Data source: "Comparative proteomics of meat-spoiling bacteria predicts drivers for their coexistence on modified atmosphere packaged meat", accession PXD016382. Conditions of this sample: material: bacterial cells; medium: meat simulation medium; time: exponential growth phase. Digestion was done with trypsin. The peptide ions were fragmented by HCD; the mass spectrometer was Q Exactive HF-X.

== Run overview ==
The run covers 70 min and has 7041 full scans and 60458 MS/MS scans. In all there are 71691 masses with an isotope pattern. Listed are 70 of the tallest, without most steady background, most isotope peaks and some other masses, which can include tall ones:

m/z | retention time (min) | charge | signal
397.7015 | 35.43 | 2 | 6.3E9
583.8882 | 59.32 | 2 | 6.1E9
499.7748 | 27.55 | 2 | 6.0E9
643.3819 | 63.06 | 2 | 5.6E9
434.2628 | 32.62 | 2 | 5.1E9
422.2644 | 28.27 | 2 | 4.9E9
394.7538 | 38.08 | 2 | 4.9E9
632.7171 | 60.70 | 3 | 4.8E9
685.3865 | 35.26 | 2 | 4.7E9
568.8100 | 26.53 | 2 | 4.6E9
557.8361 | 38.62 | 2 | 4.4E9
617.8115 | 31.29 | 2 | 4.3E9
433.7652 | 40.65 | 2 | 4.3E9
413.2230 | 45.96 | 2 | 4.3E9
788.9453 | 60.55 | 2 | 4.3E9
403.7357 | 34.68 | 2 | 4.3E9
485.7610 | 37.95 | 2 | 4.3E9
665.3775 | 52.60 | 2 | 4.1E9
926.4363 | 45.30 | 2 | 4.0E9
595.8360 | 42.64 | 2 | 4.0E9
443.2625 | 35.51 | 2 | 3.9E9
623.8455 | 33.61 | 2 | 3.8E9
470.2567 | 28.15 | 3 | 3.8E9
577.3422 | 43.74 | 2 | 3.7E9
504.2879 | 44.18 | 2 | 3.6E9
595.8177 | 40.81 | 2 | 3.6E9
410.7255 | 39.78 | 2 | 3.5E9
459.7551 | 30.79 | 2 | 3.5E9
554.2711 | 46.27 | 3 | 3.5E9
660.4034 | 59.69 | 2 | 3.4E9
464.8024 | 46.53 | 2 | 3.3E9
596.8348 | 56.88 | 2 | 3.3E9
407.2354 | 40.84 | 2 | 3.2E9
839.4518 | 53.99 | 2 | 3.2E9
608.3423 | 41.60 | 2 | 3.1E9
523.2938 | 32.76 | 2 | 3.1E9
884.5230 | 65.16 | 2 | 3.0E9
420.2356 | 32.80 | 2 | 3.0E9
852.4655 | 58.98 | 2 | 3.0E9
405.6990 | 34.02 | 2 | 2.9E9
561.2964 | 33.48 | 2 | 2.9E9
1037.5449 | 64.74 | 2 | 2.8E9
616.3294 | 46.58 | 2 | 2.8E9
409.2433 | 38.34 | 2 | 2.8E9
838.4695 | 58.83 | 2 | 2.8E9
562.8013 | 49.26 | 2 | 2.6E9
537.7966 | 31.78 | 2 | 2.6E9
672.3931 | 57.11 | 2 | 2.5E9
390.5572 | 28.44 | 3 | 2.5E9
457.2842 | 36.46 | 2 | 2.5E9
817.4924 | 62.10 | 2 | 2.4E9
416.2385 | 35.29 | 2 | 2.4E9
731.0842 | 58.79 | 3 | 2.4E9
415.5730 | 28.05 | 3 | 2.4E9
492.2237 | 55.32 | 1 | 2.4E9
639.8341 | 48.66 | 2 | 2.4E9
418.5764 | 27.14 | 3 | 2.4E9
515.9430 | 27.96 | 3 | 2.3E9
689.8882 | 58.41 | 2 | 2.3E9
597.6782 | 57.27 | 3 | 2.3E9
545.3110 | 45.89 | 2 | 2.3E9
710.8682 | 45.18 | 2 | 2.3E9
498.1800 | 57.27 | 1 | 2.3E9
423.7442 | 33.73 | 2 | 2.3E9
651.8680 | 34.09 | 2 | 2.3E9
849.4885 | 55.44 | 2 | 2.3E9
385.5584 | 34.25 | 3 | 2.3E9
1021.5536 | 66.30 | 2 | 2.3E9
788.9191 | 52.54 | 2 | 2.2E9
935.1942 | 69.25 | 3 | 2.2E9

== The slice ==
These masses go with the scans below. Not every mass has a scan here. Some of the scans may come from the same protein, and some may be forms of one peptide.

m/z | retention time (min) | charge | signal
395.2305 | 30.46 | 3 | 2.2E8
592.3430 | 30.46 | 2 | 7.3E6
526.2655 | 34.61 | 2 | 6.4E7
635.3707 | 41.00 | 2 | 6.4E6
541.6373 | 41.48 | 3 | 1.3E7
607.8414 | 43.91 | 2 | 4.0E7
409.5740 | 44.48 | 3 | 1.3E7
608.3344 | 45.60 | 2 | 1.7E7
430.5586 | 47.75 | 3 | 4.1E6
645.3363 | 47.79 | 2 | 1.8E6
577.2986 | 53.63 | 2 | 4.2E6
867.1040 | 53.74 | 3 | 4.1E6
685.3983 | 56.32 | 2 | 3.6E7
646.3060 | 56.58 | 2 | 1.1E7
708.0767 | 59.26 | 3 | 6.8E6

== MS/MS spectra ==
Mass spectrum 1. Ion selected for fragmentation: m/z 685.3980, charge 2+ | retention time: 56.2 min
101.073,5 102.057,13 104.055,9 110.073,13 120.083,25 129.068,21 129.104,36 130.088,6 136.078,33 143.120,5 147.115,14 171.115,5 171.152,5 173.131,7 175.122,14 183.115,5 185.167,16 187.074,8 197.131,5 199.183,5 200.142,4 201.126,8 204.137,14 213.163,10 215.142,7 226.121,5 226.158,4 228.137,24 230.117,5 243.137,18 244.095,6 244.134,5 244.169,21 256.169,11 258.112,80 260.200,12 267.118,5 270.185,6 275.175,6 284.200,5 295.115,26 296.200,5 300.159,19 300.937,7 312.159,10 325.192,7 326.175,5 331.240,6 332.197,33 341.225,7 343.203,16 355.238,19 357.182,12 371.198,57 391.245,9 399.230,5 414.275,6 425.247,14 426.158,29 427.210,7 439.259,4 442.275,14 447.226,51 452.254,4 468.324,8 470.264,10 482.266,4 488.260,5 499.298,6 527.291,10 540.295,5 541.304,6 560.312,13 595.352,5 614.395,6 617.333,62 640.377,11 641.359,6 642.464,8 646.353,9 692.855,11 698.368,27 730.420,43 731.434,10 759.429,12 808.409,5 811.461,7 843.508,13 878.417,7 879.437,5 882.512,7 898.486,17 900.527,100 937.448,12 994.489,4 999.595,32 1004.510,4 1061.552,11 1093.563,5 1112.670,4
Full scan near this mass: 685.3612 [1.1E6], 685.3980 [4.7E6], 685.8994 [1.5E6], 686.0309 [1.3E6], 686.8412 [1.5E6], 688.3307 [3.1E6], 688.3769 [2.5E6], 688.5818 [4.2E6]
Call: AGELVGLIGLN(+0.98)GAGK
Estimated confidence: 0.99
Ions assigned: y1 147.115 | y2 204.137 | y3 275.175 | y4 332.197 | y5 447.226 | y6 560.312 | y7 617.333 | y8 730.420 | y9 843.508 | y10 900.527 | y11 999.595 | b2 129.068 | b3 258.112 | b4 371.198 | b5 470.264 | b6 527.291 | b7 640.377 | y1-H2O 129.104 | y1-NH3 130.088 | y14-NH3++ 641.359 | b5-H2O 452.254 | a2 101.073 | a3 230.117 | a4 343.203 | a5 442.275 | int GL-CO 143.120 | int GL 171.115 | int LV-CO 185.167 | int GE 187.074 | int LV 213.163 | int EL-CO 215.142 | int EL 243.137 | int N(+0.98)GA 244.095 | int LVG 270.185 | int GLI 284.200 | int GEL 300.159 | int GLIG 341.225 | int LN(+0.98)GA 357.182 | int GELV 399.230 | imm(E) 102.057

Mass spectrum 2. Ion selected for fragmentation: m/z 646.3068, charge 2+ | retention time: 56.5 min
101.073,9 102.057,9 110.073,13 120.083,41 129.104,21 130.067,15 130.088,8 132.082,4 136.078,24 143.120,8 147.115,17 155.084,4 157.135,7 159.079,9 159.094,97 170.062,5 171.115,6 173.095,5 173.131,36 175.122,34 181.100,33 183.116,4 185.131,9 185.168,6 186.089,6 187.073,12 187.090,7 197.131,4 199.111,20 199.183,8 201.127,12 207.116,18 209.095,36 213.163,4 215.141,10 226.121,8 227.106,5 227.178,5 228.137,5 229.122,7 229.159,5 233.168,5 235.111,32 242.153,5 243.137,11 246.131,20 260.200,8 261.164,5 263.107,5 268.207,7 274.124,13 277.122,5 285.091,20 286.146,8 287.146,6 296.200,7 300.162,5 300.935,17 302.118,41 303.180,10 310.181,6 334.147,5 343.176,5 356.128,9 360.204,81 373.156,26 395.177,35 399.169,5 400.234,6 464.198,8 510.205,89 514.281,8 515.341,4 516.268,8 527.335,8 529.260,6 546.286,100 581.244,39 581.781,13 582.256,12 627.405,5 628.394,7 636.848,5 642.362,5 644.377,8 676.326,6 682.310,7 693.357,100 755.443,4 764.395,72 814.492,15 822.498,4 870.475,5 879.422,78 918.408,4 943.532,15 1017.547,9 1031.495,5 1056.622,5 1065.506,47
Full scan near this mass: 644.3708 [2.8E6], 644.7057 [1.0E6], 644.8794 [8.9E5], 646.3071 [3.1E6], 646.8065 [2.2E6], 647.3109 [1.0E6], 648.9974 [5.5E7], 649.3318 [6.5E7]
Call: EPWDAFWGQR
Estimated confidence: 0.99
Ions assigned: y1 175.122 | y2 303.180 | y3 360.204 | y4 546.286 | y5 693.357 | y6 764.395 | y7 879.422 | y8 1065.506 | y9++ 581.781 | b2 227.106 | y3-NH3 343.176 | y4-NH3 529.260 | y5-NH3 676.326 | b2-H2O 209.095 | b3-H2O 395.177 | b4-H2O 510.205 | b5-H2O 581.244 | a1 102.057 | a2 199.111 | int DA-CO 159.079 | int GQ 186.089 | int DA 187.073 | int WD-CO 274.124 | int WD 302.118 | int DAF 334.147 | int WDA 373.156 | int PWD 399.169 | imm(Q) 101.073 | imm(F) 120.083 | imm(W) 159.094

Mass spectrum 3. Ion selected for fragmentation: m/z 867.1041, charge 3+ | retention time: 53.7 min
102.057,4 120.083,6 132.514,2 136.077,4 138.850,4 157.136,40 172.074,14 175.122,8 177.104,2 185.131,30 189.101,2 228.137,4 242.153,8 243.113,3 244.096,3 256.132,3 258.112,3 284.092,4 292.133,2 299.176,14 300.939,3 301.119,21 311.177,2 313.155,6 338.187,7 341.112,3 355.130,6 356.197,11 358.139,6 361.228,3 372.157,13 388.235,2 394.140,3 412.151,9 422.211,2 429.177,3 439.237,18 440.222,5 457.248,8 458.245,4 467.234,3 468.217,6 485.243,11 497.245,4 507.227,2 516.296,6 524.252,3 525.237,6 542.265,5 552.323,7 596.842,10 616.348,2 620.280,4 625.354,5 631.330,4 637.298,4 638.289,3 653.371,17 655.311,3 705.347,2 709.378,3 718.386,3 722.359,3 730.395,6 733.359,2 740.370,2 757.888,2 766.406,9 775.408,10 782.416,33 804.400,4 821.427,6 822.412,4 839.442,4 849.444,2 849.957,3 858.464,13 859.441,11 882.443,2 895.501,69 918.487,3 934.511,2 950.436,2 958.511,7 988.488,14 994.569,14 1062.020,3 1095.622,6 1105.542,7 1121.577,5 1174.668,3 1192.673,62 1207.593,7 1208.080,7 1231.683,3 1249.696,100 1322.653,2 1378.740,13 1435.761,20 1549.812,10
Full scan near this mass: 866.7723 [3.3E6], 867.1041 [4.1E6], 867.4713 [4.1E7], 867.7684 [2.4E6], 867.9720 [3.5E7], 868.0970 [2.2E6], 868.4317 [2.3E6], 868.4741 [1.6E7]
Call: ALGFSFPDNAEKEAYVEVDQGGVR as its M+1 isotope
Estimated confidence: 0.99
Ions assigned: y1 175.122 | y4 388.235 | y5 516.296 | y6 631.330 | y7 730.395 | y8 859.441 | y9 958.511 | y10 1121.577 | y16++ 882.443 | y18++ 988.488 | y19++ 1062.020 | y20++ 1105.542 | y22++ 1207.593 | b2 185.131 | b3 242.153 | b5-H2O 458.245 | a2 157.136 | imm(E) 102.057 | imm(F) 120.083 | imm(Y) 136.077

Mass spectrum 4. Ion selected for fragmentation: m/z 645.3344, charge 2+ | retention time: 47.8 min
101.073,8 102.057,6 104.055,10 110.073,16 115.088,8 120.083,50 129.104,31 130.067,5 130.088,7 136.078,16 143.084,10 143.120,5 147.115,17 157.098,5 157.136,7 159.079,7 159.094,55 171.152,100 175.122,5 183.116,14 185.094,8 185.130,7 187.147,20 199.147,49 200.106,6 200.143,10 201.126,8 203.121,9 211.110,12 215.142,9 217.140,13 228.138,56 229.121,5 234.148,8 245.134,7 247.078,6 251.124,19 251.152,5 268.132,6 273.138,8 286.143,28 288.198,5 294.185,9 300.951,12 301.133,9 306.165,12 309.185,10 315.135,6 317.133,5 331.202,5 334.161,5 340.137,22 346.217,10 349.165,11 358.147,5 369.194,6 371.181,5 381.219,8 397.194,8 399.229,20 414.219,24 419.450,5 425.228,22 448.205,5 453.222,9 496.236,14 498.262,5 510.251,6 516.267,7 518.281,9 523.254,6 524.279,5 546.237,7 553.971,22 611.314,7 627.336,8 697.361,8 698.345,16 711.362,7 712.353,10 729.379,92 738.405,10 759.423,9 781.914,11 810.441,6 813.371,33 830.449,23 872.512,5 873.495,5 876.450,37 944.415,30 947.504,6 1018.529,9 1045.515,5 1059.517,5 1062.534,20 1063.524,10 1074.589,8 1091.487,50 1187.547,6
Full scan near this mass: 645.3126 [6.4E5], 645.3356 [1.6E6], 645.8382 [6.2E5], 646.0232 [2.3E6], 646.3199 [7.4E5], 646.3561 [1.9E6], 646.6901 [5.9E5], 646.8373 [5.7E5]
Call: LNWFPNHFSK
Estimated confidence: 0.99
Ions assigned: y1 147.115 | y2 234.148 | y3 381.219 | y4 518.281 | y6 729.379 | y7 876.450 | y8 1062.534 | b2 228.138 | b3 414.219 | y1-H2O 129.104 | y1-NH3 130.088 | y6-H2O 711.362 | y6-NH3 712.353 | y8-NH3 1045.515 | y8-NH3++ 523.254 | b2-NH3 211.110 | b3-NH3 397.194 | a2 200.143 | int PNH 349.165 | int NWF 448.205 | int FPNH 496.236 | imm(H) 110.073 | imm(F) 120.083 | imm(W) 159.094

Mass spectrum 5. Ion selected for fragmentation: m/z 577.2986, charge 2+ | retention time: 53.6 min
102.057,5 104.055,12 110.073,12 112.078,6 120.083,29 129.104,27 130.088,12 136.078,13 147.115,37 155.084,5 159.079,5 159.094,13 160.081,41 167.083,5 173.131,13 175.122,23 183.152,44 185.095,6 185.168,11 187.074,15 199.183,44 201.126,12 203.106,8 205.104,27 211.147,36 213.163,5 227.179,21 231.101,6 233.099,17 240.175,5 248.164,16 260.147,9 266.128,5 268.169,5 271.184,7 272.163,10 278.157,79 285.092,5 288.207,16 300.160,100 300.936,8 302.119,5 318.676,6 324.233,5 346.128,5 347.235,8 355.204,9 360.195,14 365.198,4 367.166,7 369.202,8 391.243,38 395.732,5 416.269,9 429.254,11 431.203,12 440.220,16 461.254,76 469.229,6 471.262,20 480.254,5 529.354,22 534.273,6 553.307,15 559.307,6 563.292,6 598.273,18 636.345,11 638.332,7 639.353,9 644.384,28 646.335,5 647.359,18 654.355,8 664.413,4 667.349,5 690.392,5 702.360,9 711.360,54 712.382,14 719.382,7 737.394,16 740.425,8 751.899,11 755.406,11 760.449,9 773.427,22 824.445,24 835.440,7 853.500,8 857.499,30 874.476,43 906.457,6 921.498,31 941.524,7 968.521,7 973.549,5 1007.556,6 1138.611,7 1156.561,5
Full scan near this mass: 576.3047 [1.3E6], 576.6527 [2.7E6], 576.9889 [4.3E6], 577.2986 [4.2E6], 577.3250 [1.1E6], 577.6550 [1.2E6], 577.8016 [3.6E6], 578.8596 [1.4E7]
Call: MTPLLEM(+15.99)FR
Estimated confidence: 0.99
Ions assigned: y1 175.122 | y3 469.229 | y4 598.273 | y5 711.360 | y6 824.445 | y7 921.498 | y7++ 461.254 | b2 233.099 | y4-CH4SO 534.273 | y5-CH4SO 647.359 | y6-CH4SO 760.449 | y7-CH4SO 857.499 | y7-CH4SO++ 429.254 | a2 205.104 | int PLL 324.233 | imm(E) 102.057 | imm(M) 104.055 | imm(F) 120.083

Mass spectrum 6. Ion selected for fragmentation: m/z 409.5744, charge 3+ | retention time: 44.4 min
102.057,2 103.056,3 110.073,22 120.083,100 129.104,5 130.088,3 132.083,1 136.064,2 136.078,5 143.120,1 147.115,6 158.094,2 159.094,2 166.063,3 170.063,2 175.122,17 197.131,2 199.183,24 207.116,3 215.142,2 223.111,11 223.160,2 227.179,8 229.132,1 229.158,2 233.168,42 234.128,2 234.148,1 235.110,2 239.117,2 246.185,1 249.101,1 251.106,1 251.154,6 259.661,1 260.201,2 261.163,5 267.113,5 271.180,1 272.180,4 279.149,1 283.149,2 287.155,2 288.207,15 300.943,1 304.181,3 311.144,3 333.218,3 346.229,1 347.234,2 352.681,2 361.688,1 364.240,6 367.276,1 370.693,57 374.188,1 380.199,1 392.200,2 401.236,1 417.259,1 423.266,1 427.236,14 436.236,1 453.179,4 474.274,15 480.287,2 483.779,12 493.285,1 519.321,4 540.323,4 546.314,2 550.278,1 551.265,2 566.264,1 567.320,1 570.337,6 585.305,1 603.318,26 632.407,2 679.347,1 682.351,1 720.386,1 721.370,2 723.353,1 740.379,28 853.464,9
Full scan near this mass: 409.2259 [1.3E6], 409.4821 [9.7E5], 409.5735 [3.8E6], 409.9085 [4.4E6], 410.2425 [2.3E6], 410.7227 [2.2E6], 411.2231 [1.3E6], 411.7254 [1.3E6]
Call: FIIIHEGEIR
Estimated confidence: 0.99
Ions assigned: y1 175.122 | y2 288.207 | y4 474.274 | y5 603.318 | y6 740.379 | y6++ 370.693 | y7 853.464 | y7++ 427.236 | y8++ 483.779 | y9++ 540.323 | b2 261.163 | y1-NH3 158.094 | y2-NH3 271.180 | y5-H2O 585.305 | y6-NH3 723.353 | y6-H2O++ 361.688 | a2 233.168 | int II-CO 199.183 | int IH-CO 223.160 | int II 227.179 | int HE-CO 239.117 | int HE-H2O 249.101 | int IH 251.154 | int HE 267.113 | int IIH 364.240 | int IHE 380.199 | int HEGE 453.179 | int IIHE 493.285 | imm(E) 102.057 | imm(H) 110.073 | imm(F) 120.083

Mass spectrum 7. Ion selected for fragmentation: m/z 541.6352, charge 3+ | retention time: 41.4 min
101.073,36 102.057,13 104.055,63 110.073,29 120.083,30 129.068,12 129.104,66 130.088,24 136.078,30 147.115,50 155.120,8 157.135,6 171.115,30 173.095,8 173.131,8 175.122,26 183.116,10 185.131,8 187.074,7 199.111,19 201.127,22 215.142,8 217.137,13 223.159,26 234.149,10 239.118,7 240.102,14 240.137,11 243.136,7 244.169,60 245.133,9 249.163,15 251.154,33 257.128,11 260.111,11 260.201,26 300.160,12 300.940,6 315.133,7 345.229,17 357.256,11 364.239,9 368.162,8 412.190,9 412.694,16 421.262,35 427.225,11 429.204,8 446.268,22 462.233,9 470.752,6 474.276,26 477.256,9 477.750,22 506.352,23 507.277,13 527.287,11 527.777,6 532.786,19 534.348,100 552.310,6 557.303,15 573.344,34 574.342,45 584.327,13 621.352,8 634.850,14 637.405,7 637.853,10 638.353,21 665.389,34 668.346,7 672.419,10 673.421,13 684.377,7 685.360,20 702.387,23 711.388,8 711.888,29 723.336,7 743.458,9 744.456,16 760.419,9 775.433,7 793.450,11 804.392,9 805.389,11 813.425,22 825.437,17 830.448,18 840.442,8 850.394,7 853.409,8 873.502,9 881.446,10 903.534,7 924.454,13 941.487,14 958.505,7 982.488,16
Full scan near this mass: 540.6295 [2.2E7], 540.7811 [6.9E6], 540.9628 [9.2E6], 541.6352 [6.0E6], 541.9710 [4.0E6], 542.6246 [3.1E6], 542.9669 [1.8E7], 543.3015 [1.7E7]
Call: HIIGLMQQQQGEIK
Estimated confidence: 0.99
Ions assigned: y1 147.115 | y2 260.201 | y4 446.268 | y6 702.387 | y7 830.448 | y8 958.505 | b2 251.154 | b3 364.239 | b4 421.262 | b5 534.348 | b6 665.389 | b7 793.450 | y1-H2O 129.104 | y1-NH3 130.088 | y5-NH3 557.303 | y6-H2O 684.377 | y6-NH3 685.360 | y7-NH3 813.425 | y8-NH3 941.487 | y8-H2O++ 470.752 | b7-H2O 775.433 | a2 223.159 | a5 506.352 | int GEI 300.160 | int QGE 315.133 | imm(Q) 101.073 | imm(E) 102.057 | imm(M) 104.055 | imm(H) 110.073

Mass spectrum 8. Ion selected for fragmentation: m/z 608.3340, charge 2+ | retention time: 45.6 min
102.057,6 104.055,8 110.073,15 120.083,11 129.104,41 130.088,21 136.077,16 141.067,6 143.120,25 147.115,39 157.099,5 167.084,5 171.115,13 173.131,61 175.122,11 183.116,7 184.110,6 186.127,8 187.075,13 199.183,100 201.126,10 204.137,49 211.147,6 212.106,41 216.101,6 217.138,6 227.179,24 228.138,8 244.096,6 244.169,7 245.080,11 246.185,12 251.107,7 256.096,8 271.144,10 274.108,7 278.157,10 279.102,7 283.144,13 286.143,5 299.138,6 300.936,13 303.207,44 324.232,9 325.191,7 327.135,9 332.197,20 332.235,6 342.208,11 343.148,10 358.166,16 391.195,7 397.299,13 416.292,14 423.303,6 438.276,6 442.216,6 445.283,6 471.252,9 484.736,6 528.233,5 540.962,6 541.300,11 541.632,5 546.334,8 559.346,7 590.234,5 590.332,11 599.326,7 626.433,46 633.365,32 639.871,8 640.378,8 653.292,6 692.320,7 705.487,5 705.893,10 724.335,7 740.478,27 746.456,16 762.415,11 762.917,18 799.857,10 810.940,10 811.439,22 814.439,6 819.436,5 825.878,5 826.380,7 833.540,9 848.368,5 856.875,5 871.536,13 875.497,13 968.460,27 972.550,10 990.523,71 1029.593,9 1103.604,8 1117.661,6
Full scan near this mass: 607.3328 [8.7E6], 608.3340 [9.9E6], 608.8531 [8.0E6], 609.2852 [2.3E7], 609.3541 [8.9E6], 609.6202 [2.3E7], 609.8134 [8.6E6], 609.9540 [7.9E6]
Call: AN(+0.98)GTMNPLIVGK
Estimated confidence: 0.99
Ions assigned: y1 147.115 | y2 204.137 | y3 303.207 | y4 416.292 | y6 626.433 | y7 740.478 | y10 1029.593 | b2 187.075 | b3 244.096 | b6 590.234 | y1-H2O 129.104 | y1-NH3 130.088 | y2-H2O 186.127 | b4-H2O 327.135 | a3 216.101 | p-H2O++ 599.326 | int N(+0.98)GT-H2O 256.096 | int N(+0.98)GT 274.108 | int PLI 324.232 | int NPL 325.191 | int MNP 343.148 | int PLIV 423.303 | int NPLI 438.276 | imm(M) 104.055

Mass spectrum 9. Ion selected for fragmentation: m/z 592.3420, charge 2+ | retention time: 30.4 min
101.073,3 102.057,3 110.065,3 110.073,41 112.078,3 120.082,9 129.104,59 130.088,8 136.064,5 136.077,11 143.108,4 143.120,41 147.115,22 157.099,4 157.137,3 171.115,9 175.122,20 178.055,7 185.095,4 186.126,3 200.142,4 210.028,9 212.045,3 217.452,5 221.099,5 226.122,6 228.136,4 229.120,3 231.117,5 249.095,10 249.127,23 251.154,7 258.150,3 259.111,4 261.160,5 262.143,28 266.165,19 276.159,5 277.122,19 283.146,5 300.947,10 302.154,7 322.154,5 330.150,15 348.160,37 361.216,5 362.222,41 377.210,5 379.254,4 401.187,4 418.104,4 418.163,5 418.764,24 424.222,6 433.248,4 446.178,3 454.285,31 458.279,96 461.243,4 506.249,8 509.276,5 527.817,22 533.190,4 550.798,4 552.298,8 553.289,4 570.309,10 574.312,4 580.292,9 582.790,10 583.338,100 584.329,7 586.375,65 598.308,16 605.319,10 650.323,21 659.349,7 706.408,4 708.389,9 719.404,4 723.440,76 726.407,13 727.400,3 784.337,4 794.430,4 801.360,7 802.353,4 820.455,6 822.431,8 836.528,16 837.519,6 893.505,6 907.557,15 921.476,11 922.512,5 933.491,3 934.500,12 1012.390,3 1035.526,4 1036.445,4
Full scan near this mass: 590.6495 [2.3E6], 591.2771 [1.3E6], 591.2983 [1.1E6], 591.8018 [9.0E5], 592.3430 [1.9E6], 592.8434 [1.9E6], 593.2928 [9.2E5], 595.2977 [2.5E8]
Call: EFALHKPVSR
Estimated confidence: 0.99
Ions assigned: y1 175.122 | y4 458.279 | y5 586.375 | y6 723.440 | y6++ 362.222 | y7 836.528 | y7++ 418.764 | y8 907.557 | y8++ 454.285 | y9++ 527.817 | b2 277.122 | b3 348.160 | b4 461.243 | b5 598.308 | b6 726.407 | y6-NH3 706.408 | b2-H2O 259.111 | b3-H2O 330.150 | b5-H2O 580.292 | b6-H2O 708.389 | a1 102.057 | a2 249.127 | a4 433.248 | a5 570.309 | p-H2O++ 583.338 | int LH 251.154 | int HK 266.165 | int LHK 379.254 | imm(H) 110.073 | imm(F) 120.082

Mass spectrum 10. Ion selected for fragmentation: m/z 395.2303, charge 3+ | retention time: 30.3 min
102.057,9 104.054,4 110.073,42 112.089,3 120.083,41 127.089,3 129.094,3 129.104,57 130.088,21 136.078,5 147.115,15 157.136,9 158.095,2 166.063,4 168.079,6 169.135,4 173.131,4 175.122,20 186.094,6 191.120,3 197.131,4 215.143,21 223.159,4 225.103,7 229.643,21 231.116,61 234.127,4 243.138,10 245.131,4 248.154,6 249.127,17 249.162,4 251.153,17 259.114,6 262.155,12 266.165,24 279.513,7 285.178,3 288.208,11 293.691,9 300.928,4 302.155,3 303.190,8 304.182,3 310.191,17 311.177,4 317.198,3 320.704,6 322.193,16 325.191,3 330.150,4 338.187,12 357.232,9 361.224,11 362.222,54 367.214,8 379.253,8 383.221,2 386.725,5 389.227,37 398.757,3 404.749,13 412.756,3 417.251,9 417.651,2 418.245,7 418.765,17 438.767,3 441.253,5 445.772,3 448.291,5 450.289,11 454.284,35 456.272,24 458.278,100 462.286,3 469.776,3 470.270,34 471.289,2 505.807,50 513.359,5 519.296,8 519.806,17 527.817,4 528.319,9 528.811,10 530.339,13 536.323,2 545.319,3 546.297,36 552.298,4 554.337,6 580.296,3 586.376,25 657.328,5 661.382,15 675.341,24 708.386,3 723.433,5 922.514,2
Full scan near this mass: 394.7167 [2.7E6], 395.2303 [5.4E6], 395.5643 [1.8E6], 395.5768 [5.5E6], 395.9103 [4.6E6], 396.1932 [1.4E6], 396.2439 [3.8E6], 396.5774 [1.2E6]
Same neutral mass as scan 9, in a different charge state and at about the same time. Shared peaks include scan 9's y1, y4, y5, y6, y6++, y7++, y8++ and y9++.
Call: EFALHKPVSR
Estimated confidence: 0.99
Ions assigned: y1 175.122 | y2 262.155 | y3 361.224 | y4 458.278 | y4++ 229.643 | y5 586.376 | y5++ 293.691 | y6 723.433 | y6++ 362.222 | y7++ 418.765 | y7+++ 279.513 | y8++ 454.284 | y8+++ 303.190 | y9++ 527.817 | y1-NH3 158.095 | y2-NH3 245.131 | y4-NH3 441.253 | y5-NH3++ 285.178 | y8-NH3++ 445.772 | b2-H2O 259.114 | b3-H2O 330.150 | b5-H2O 580.296 | b6-H2O 708.386 | a1 102.057 | a2 249.127 | p-H2O+++ 389.227 | int ALH 322.193 | int LHK 379.253 | int ALHK 450.289 | int HKPV 462.286 | imm(H) 110.073 | imm(R-NH3) 112.089 | imm(F) 120.083
Probable co-eluting peptide: KPGAVTITTAAR (3+, m/z 395.91): y3 317.198 | y4 418.245 | y5 519.296 | b6 554.337

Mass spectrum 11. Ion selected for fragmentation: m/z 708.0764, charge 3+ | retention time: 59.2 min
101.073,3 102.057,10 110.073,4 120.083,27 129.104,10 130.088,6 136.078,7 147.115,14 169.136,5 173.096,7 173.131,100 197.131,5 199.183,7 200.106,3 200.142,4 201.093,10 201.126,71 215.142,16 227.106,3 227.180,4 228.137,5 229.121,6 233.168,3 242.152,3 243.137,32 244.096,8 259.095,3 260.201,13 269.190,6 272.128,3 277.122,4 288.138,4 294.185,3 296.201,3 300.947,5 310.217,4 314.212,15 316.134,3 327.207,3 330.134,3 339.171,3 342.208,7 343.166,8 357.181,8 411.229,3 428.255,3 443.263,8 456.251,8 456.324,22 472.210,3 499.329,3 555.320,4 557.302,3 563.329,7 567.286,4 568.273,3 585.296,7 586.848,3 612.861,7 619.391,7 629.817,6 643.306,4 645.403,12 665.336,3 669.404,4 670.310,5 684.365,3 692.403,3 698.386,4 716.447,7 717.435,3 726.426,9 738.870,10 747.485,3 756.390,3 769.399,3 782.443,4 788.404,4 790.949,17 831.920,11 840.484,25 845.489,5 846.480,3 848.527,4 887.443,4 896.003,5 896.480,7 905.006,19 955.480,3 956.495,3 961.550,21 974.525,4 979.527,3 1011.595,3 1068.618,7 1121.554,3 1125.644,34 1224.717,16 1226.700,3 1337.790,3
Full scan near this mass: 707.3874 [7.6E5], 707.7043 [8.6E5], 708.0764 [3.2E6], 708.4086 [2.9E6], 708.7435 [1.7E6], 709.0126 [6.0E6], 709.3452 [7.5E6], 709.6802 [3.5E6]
Call: SLLEVENLVGGYTKYPVLK
Estimated confidence: 0.99
Ions assigned: y1 147.115 | y2 260.201 | y4 456.324 | y5 619.391 | y6 747.485 | y8 1011.595 | y9 1068.618 | y10 1125.644 | y10++ 563.329 | y11 1224.717 | y11++ 612.861 | y12 1337.790 | y12++ 669.404 | y13++ 726.426 | y14++ 790.949 | y15++ 840.484 | y16++ 905.006 | y17++ 961.550 | b2 201.126 | b3 314.212 | y1-H2O 129.104 | y1-NH3 130.088 | y14-NH3++ 782.443 | y16-H2O++ 896.003 | b3-H2O 296.201 | a2 173.131 | int PV-CO 169.136 | int PV 197.131 | int LL-CO 199.183 | int NL-CO 200.142 | int LE-CO 215.142 | int LL 227.180 | int NL 228.137 | int EV 229.121 | int LE 243.137 | int EN 244.096 | int PVL 310.217 | int NLV 327.207 | int ENL-H2O 339.171 | int LEV 342.208 | int VEN 343.166 | int ENL 357.181 | int VENL 456.251 | int EVEN 472.210 | imm(E) 102.057 | imm(Y) 136.078

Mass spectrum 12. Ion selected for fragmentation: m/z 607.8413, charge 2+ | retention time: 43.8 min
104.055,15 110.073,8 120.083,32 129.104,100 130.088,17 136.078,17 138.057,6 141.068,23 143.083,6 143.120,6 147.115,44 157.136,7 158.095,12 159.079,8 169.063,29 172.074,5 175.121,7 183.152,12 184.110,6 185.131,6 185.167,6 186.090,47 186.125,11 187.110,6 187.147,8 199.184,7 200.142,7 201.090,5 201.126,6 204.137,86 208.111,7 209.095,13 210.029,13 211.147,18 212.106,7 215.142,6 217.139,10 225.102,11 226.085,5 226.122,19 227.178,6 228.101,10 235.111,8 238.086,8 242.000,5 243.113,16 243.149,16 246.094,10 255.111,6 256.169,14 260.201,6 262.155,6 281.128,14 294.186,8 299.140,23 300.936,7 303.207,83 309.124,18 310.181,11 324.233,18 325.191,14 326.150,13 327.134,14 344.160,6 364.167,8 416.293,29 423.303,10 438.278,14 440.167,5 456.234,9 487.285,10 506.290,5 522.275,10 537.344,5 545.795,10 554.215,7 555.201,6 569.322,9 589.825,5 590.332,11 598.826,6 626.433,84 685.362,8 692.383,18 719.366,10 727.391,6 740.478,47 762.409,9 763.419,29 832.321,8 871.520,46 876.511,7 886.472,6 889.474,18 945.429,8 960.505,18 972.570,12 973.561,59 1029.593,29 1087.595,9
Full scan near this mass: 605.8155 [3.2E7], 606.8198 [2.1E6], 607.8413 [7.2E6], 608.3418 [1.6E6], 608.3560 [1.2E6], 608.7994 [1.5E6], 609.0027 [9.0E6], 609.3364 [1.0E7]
Against scan 8, the neutral mass is about 0.99 Da lighter. The peaks in common include scan 8's y1, y2, y3, y4, y6, y7 and y10. Shifted by that mass: scan 8's b2 to 186.090, b3 to 243.113.
Call: ANGTMNPLIVGK
Estimated confidence: 0.99
Ions assigned: y1 147.115 | y2 204.137 | y3 303.207 | y4 416.293 | y6 626.433 | y7 740.478 | y8 871.520 | y9 972.570 | y10 1029.593 | b2 186.090 | b3 243.113 | b4 344.160 | y1-H2O 129.104 | y1-NH3 130.088 | y2-H2O 186.125 | y2-NH3 187.110 | y10-H2O++ 506.290 | b2-NH3 169.063 | b3-H2O 225.102 | b3-NH3 226.085 | b4-H2O 326.150 | b4-NH3 327.134 | a2 158.095 | int GT-H2O 141.068 | int GT 159.079 | int NG 172.074 | int PL-CO 183.152 | int NP-CO 184.110 | int LI-CO 199.184 | int PL 211.147 | int NP 212.106 | int LI 227.178 | int MN 246.094 | int PLI 324.233 | int NPL 325.191 | int PLIV 423.303 | int NPLI 438.278 | int MNPL 456.234 | imm(M) 104.055

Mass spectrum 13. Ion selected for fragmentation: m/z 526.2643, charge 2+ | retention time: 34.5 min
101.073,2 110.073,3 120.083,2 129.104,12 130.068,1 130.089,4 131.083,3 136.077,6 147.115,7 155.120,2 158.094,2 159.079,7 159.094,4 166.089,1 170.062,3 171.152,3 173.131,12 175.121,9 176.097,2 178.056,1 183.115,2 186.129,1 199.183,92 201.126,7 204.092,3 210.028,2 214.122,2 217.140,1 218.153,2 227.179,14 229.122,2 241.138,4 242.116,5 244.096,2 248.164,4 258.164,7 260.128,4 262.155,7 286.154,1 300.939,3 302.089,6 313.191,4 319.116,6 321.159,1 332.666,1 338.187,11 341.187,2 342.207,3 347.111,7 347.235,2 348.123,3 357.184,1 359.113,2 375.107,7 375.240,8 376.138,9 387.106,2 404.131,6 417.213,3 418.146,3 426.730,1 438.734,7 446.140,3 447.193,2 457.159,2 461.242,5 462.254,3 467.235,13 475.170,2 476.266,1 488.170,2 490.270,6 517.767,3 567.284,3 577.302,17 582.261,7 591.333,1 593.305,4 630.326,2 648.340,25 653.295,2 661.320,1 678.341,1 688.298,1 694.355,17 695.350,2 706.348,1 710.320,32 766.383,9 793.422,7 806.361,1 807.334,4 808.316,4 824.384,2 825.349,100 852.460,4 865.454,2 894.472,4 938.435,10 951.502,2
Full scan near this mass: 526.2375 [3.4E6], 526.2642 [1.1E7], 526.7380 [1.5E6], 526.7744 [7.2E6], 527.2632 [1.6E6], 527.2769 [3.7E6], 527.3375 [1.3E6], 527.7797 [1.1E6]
Call: LIDGADEYR
Estimated confidence: 0.99
Ions assigned: y1 175.121 | y2 338.187 | y3 467.235 | y4 582.261 | y5 653.295 | y6 710.320 | y7 825.349 | y8 938.435 | b2 227.179 | b3 342.207 | y1-NH3 158.094 | y2-NH3 321.159 | y7-H2O 807.334 | y7-NH3 808.316 | b6-H2O 567.284 | a2 199.183 | int ID-CO 201.126 | int ID 229.122 | int DGA 244.096 | int IDGA 357.184 | imm(Y) 136.077
Probable co-eluting peptide: TGTVTMDVTK (2+, m/z 526.78): y1 147.115 | b2 159.079 | y2 248.164 | b3 260.128 | y3 347.235 | y5 593.305 | y6 694.355 | y7 793.422 | y8 894.472

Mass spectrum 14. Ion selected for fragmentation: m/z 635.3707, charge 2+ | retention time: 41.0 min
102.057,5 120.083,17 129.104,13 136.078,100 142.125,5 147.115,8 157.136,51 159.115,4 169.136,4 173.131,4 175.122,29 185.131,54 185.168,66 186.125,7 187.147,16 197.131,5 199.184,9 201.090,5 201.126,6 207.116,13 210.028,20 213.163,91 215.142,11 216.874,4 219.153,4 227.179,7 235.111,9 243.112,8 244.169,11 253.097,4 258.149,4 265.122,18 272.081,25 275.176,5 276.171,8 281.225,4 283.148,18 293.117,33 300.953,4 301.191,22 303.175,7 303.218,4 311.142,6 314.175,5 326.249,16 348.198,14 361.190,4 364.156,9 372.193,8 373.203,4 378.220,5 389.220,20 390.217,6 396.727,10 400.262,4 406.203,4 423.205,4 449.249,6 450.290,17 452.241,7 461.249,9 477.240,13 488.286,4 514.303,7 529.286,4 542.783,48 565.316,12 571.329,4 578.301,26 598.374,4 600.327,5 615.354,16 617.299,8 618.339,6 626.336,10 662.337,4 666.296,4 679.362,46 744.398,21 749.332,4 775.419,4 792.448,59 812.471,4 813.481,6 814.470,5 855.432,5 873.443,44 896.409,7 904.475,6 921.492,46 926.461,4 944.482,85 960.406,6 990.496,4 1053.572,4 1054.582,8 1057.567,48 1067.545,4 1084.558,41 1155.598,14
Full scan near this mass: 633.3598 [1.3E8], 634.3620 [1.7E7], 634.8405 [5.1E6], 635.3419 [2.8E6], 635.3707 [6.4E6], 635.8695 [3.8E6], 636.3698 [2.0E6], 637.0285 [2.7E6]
Call: VLIAEETNVGPK
Estimated confidence: 0.90
Ions assigned: y1 147.115 | y2 244.169 | y3 301.191 | y4 400.262 | y5 514.303 | y6 615.354 | y7 744.398 | y8 873.443 | y9 944.482 | y10 1057.567 | y10++ 529.286 | b2 213.163 | b3 326.249 | y1-H2O 129.104 | y8-H2O 855.432 | a2 185.168 | int IAE 314.175 | int TNVG 372.193 | imm(E) 102.057

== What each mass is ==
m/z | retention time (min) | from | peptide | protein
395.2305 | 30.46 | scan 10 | EFALHKPVSR | eutE
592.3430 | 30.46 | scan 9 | EFALHKPVSR | eutE
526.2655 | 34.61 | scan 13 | LIDGADEYR | ecsA
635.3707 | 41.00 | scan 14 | VLIAEETNVGPK | eutE
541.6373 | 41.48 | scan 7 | HIIGLMQQQQGEIK | ecsA
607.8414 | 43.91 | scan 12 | ANGTMNPLIVGK | eutE
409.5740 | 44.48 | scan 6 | FIIIHEGEIR | ecsA
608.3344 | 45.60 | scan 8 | AN(+0.98)GTMNPLIVGK | eutE
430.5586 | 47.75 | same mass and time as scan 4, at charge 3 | LNWFPNHFSK | ecsA
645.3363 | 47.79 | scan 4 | LNWFPNHFSK | ecsA
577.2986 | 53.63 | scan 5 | MTPLLEM(+15.99)FR | ecsA
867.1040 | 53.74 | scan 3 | ALGFSFPDNAEKEAYVEVDQGGVR as its M+1 isotope | Glyoxalase (A0A1D2KG62)
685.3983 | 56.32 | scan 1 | AGELVGLIGLN(+0.98)GAGK | ecsA
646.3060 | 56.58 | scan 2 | EPWDAFWGQR | Glyoxalase (A0A1D2KG62)
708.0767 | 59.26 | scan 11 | SLLEVENLVGGYTKYPVLK | ecsA

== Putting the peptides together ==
- Scans 1, 4, 5, 6, 7, 11 and 13: 7 peptides of ABC transporter (ATP-binding protein) (ecsA, A0A2X0QRP1). These scans cover residues 8-26, 34-48, 54-67, 73-81, 121-129, 134-143 and 210-219 of its 254 residues.
- Scans 2 and 3: 2 peptides of Glyoxalase (BTBSAS_50137, A0A1D2KG62). These scans cover residues 22-45 and 98-107 of its 126 residues.
- Scans 8, 9, 10, 12 and 14: 3 peptides of Ethanolamine acetaldehyde oxydoreductase (eutE, A0A2X0QHS0). These scans cover residues 293-304, 323-334 and 386-395 of its 482 residues.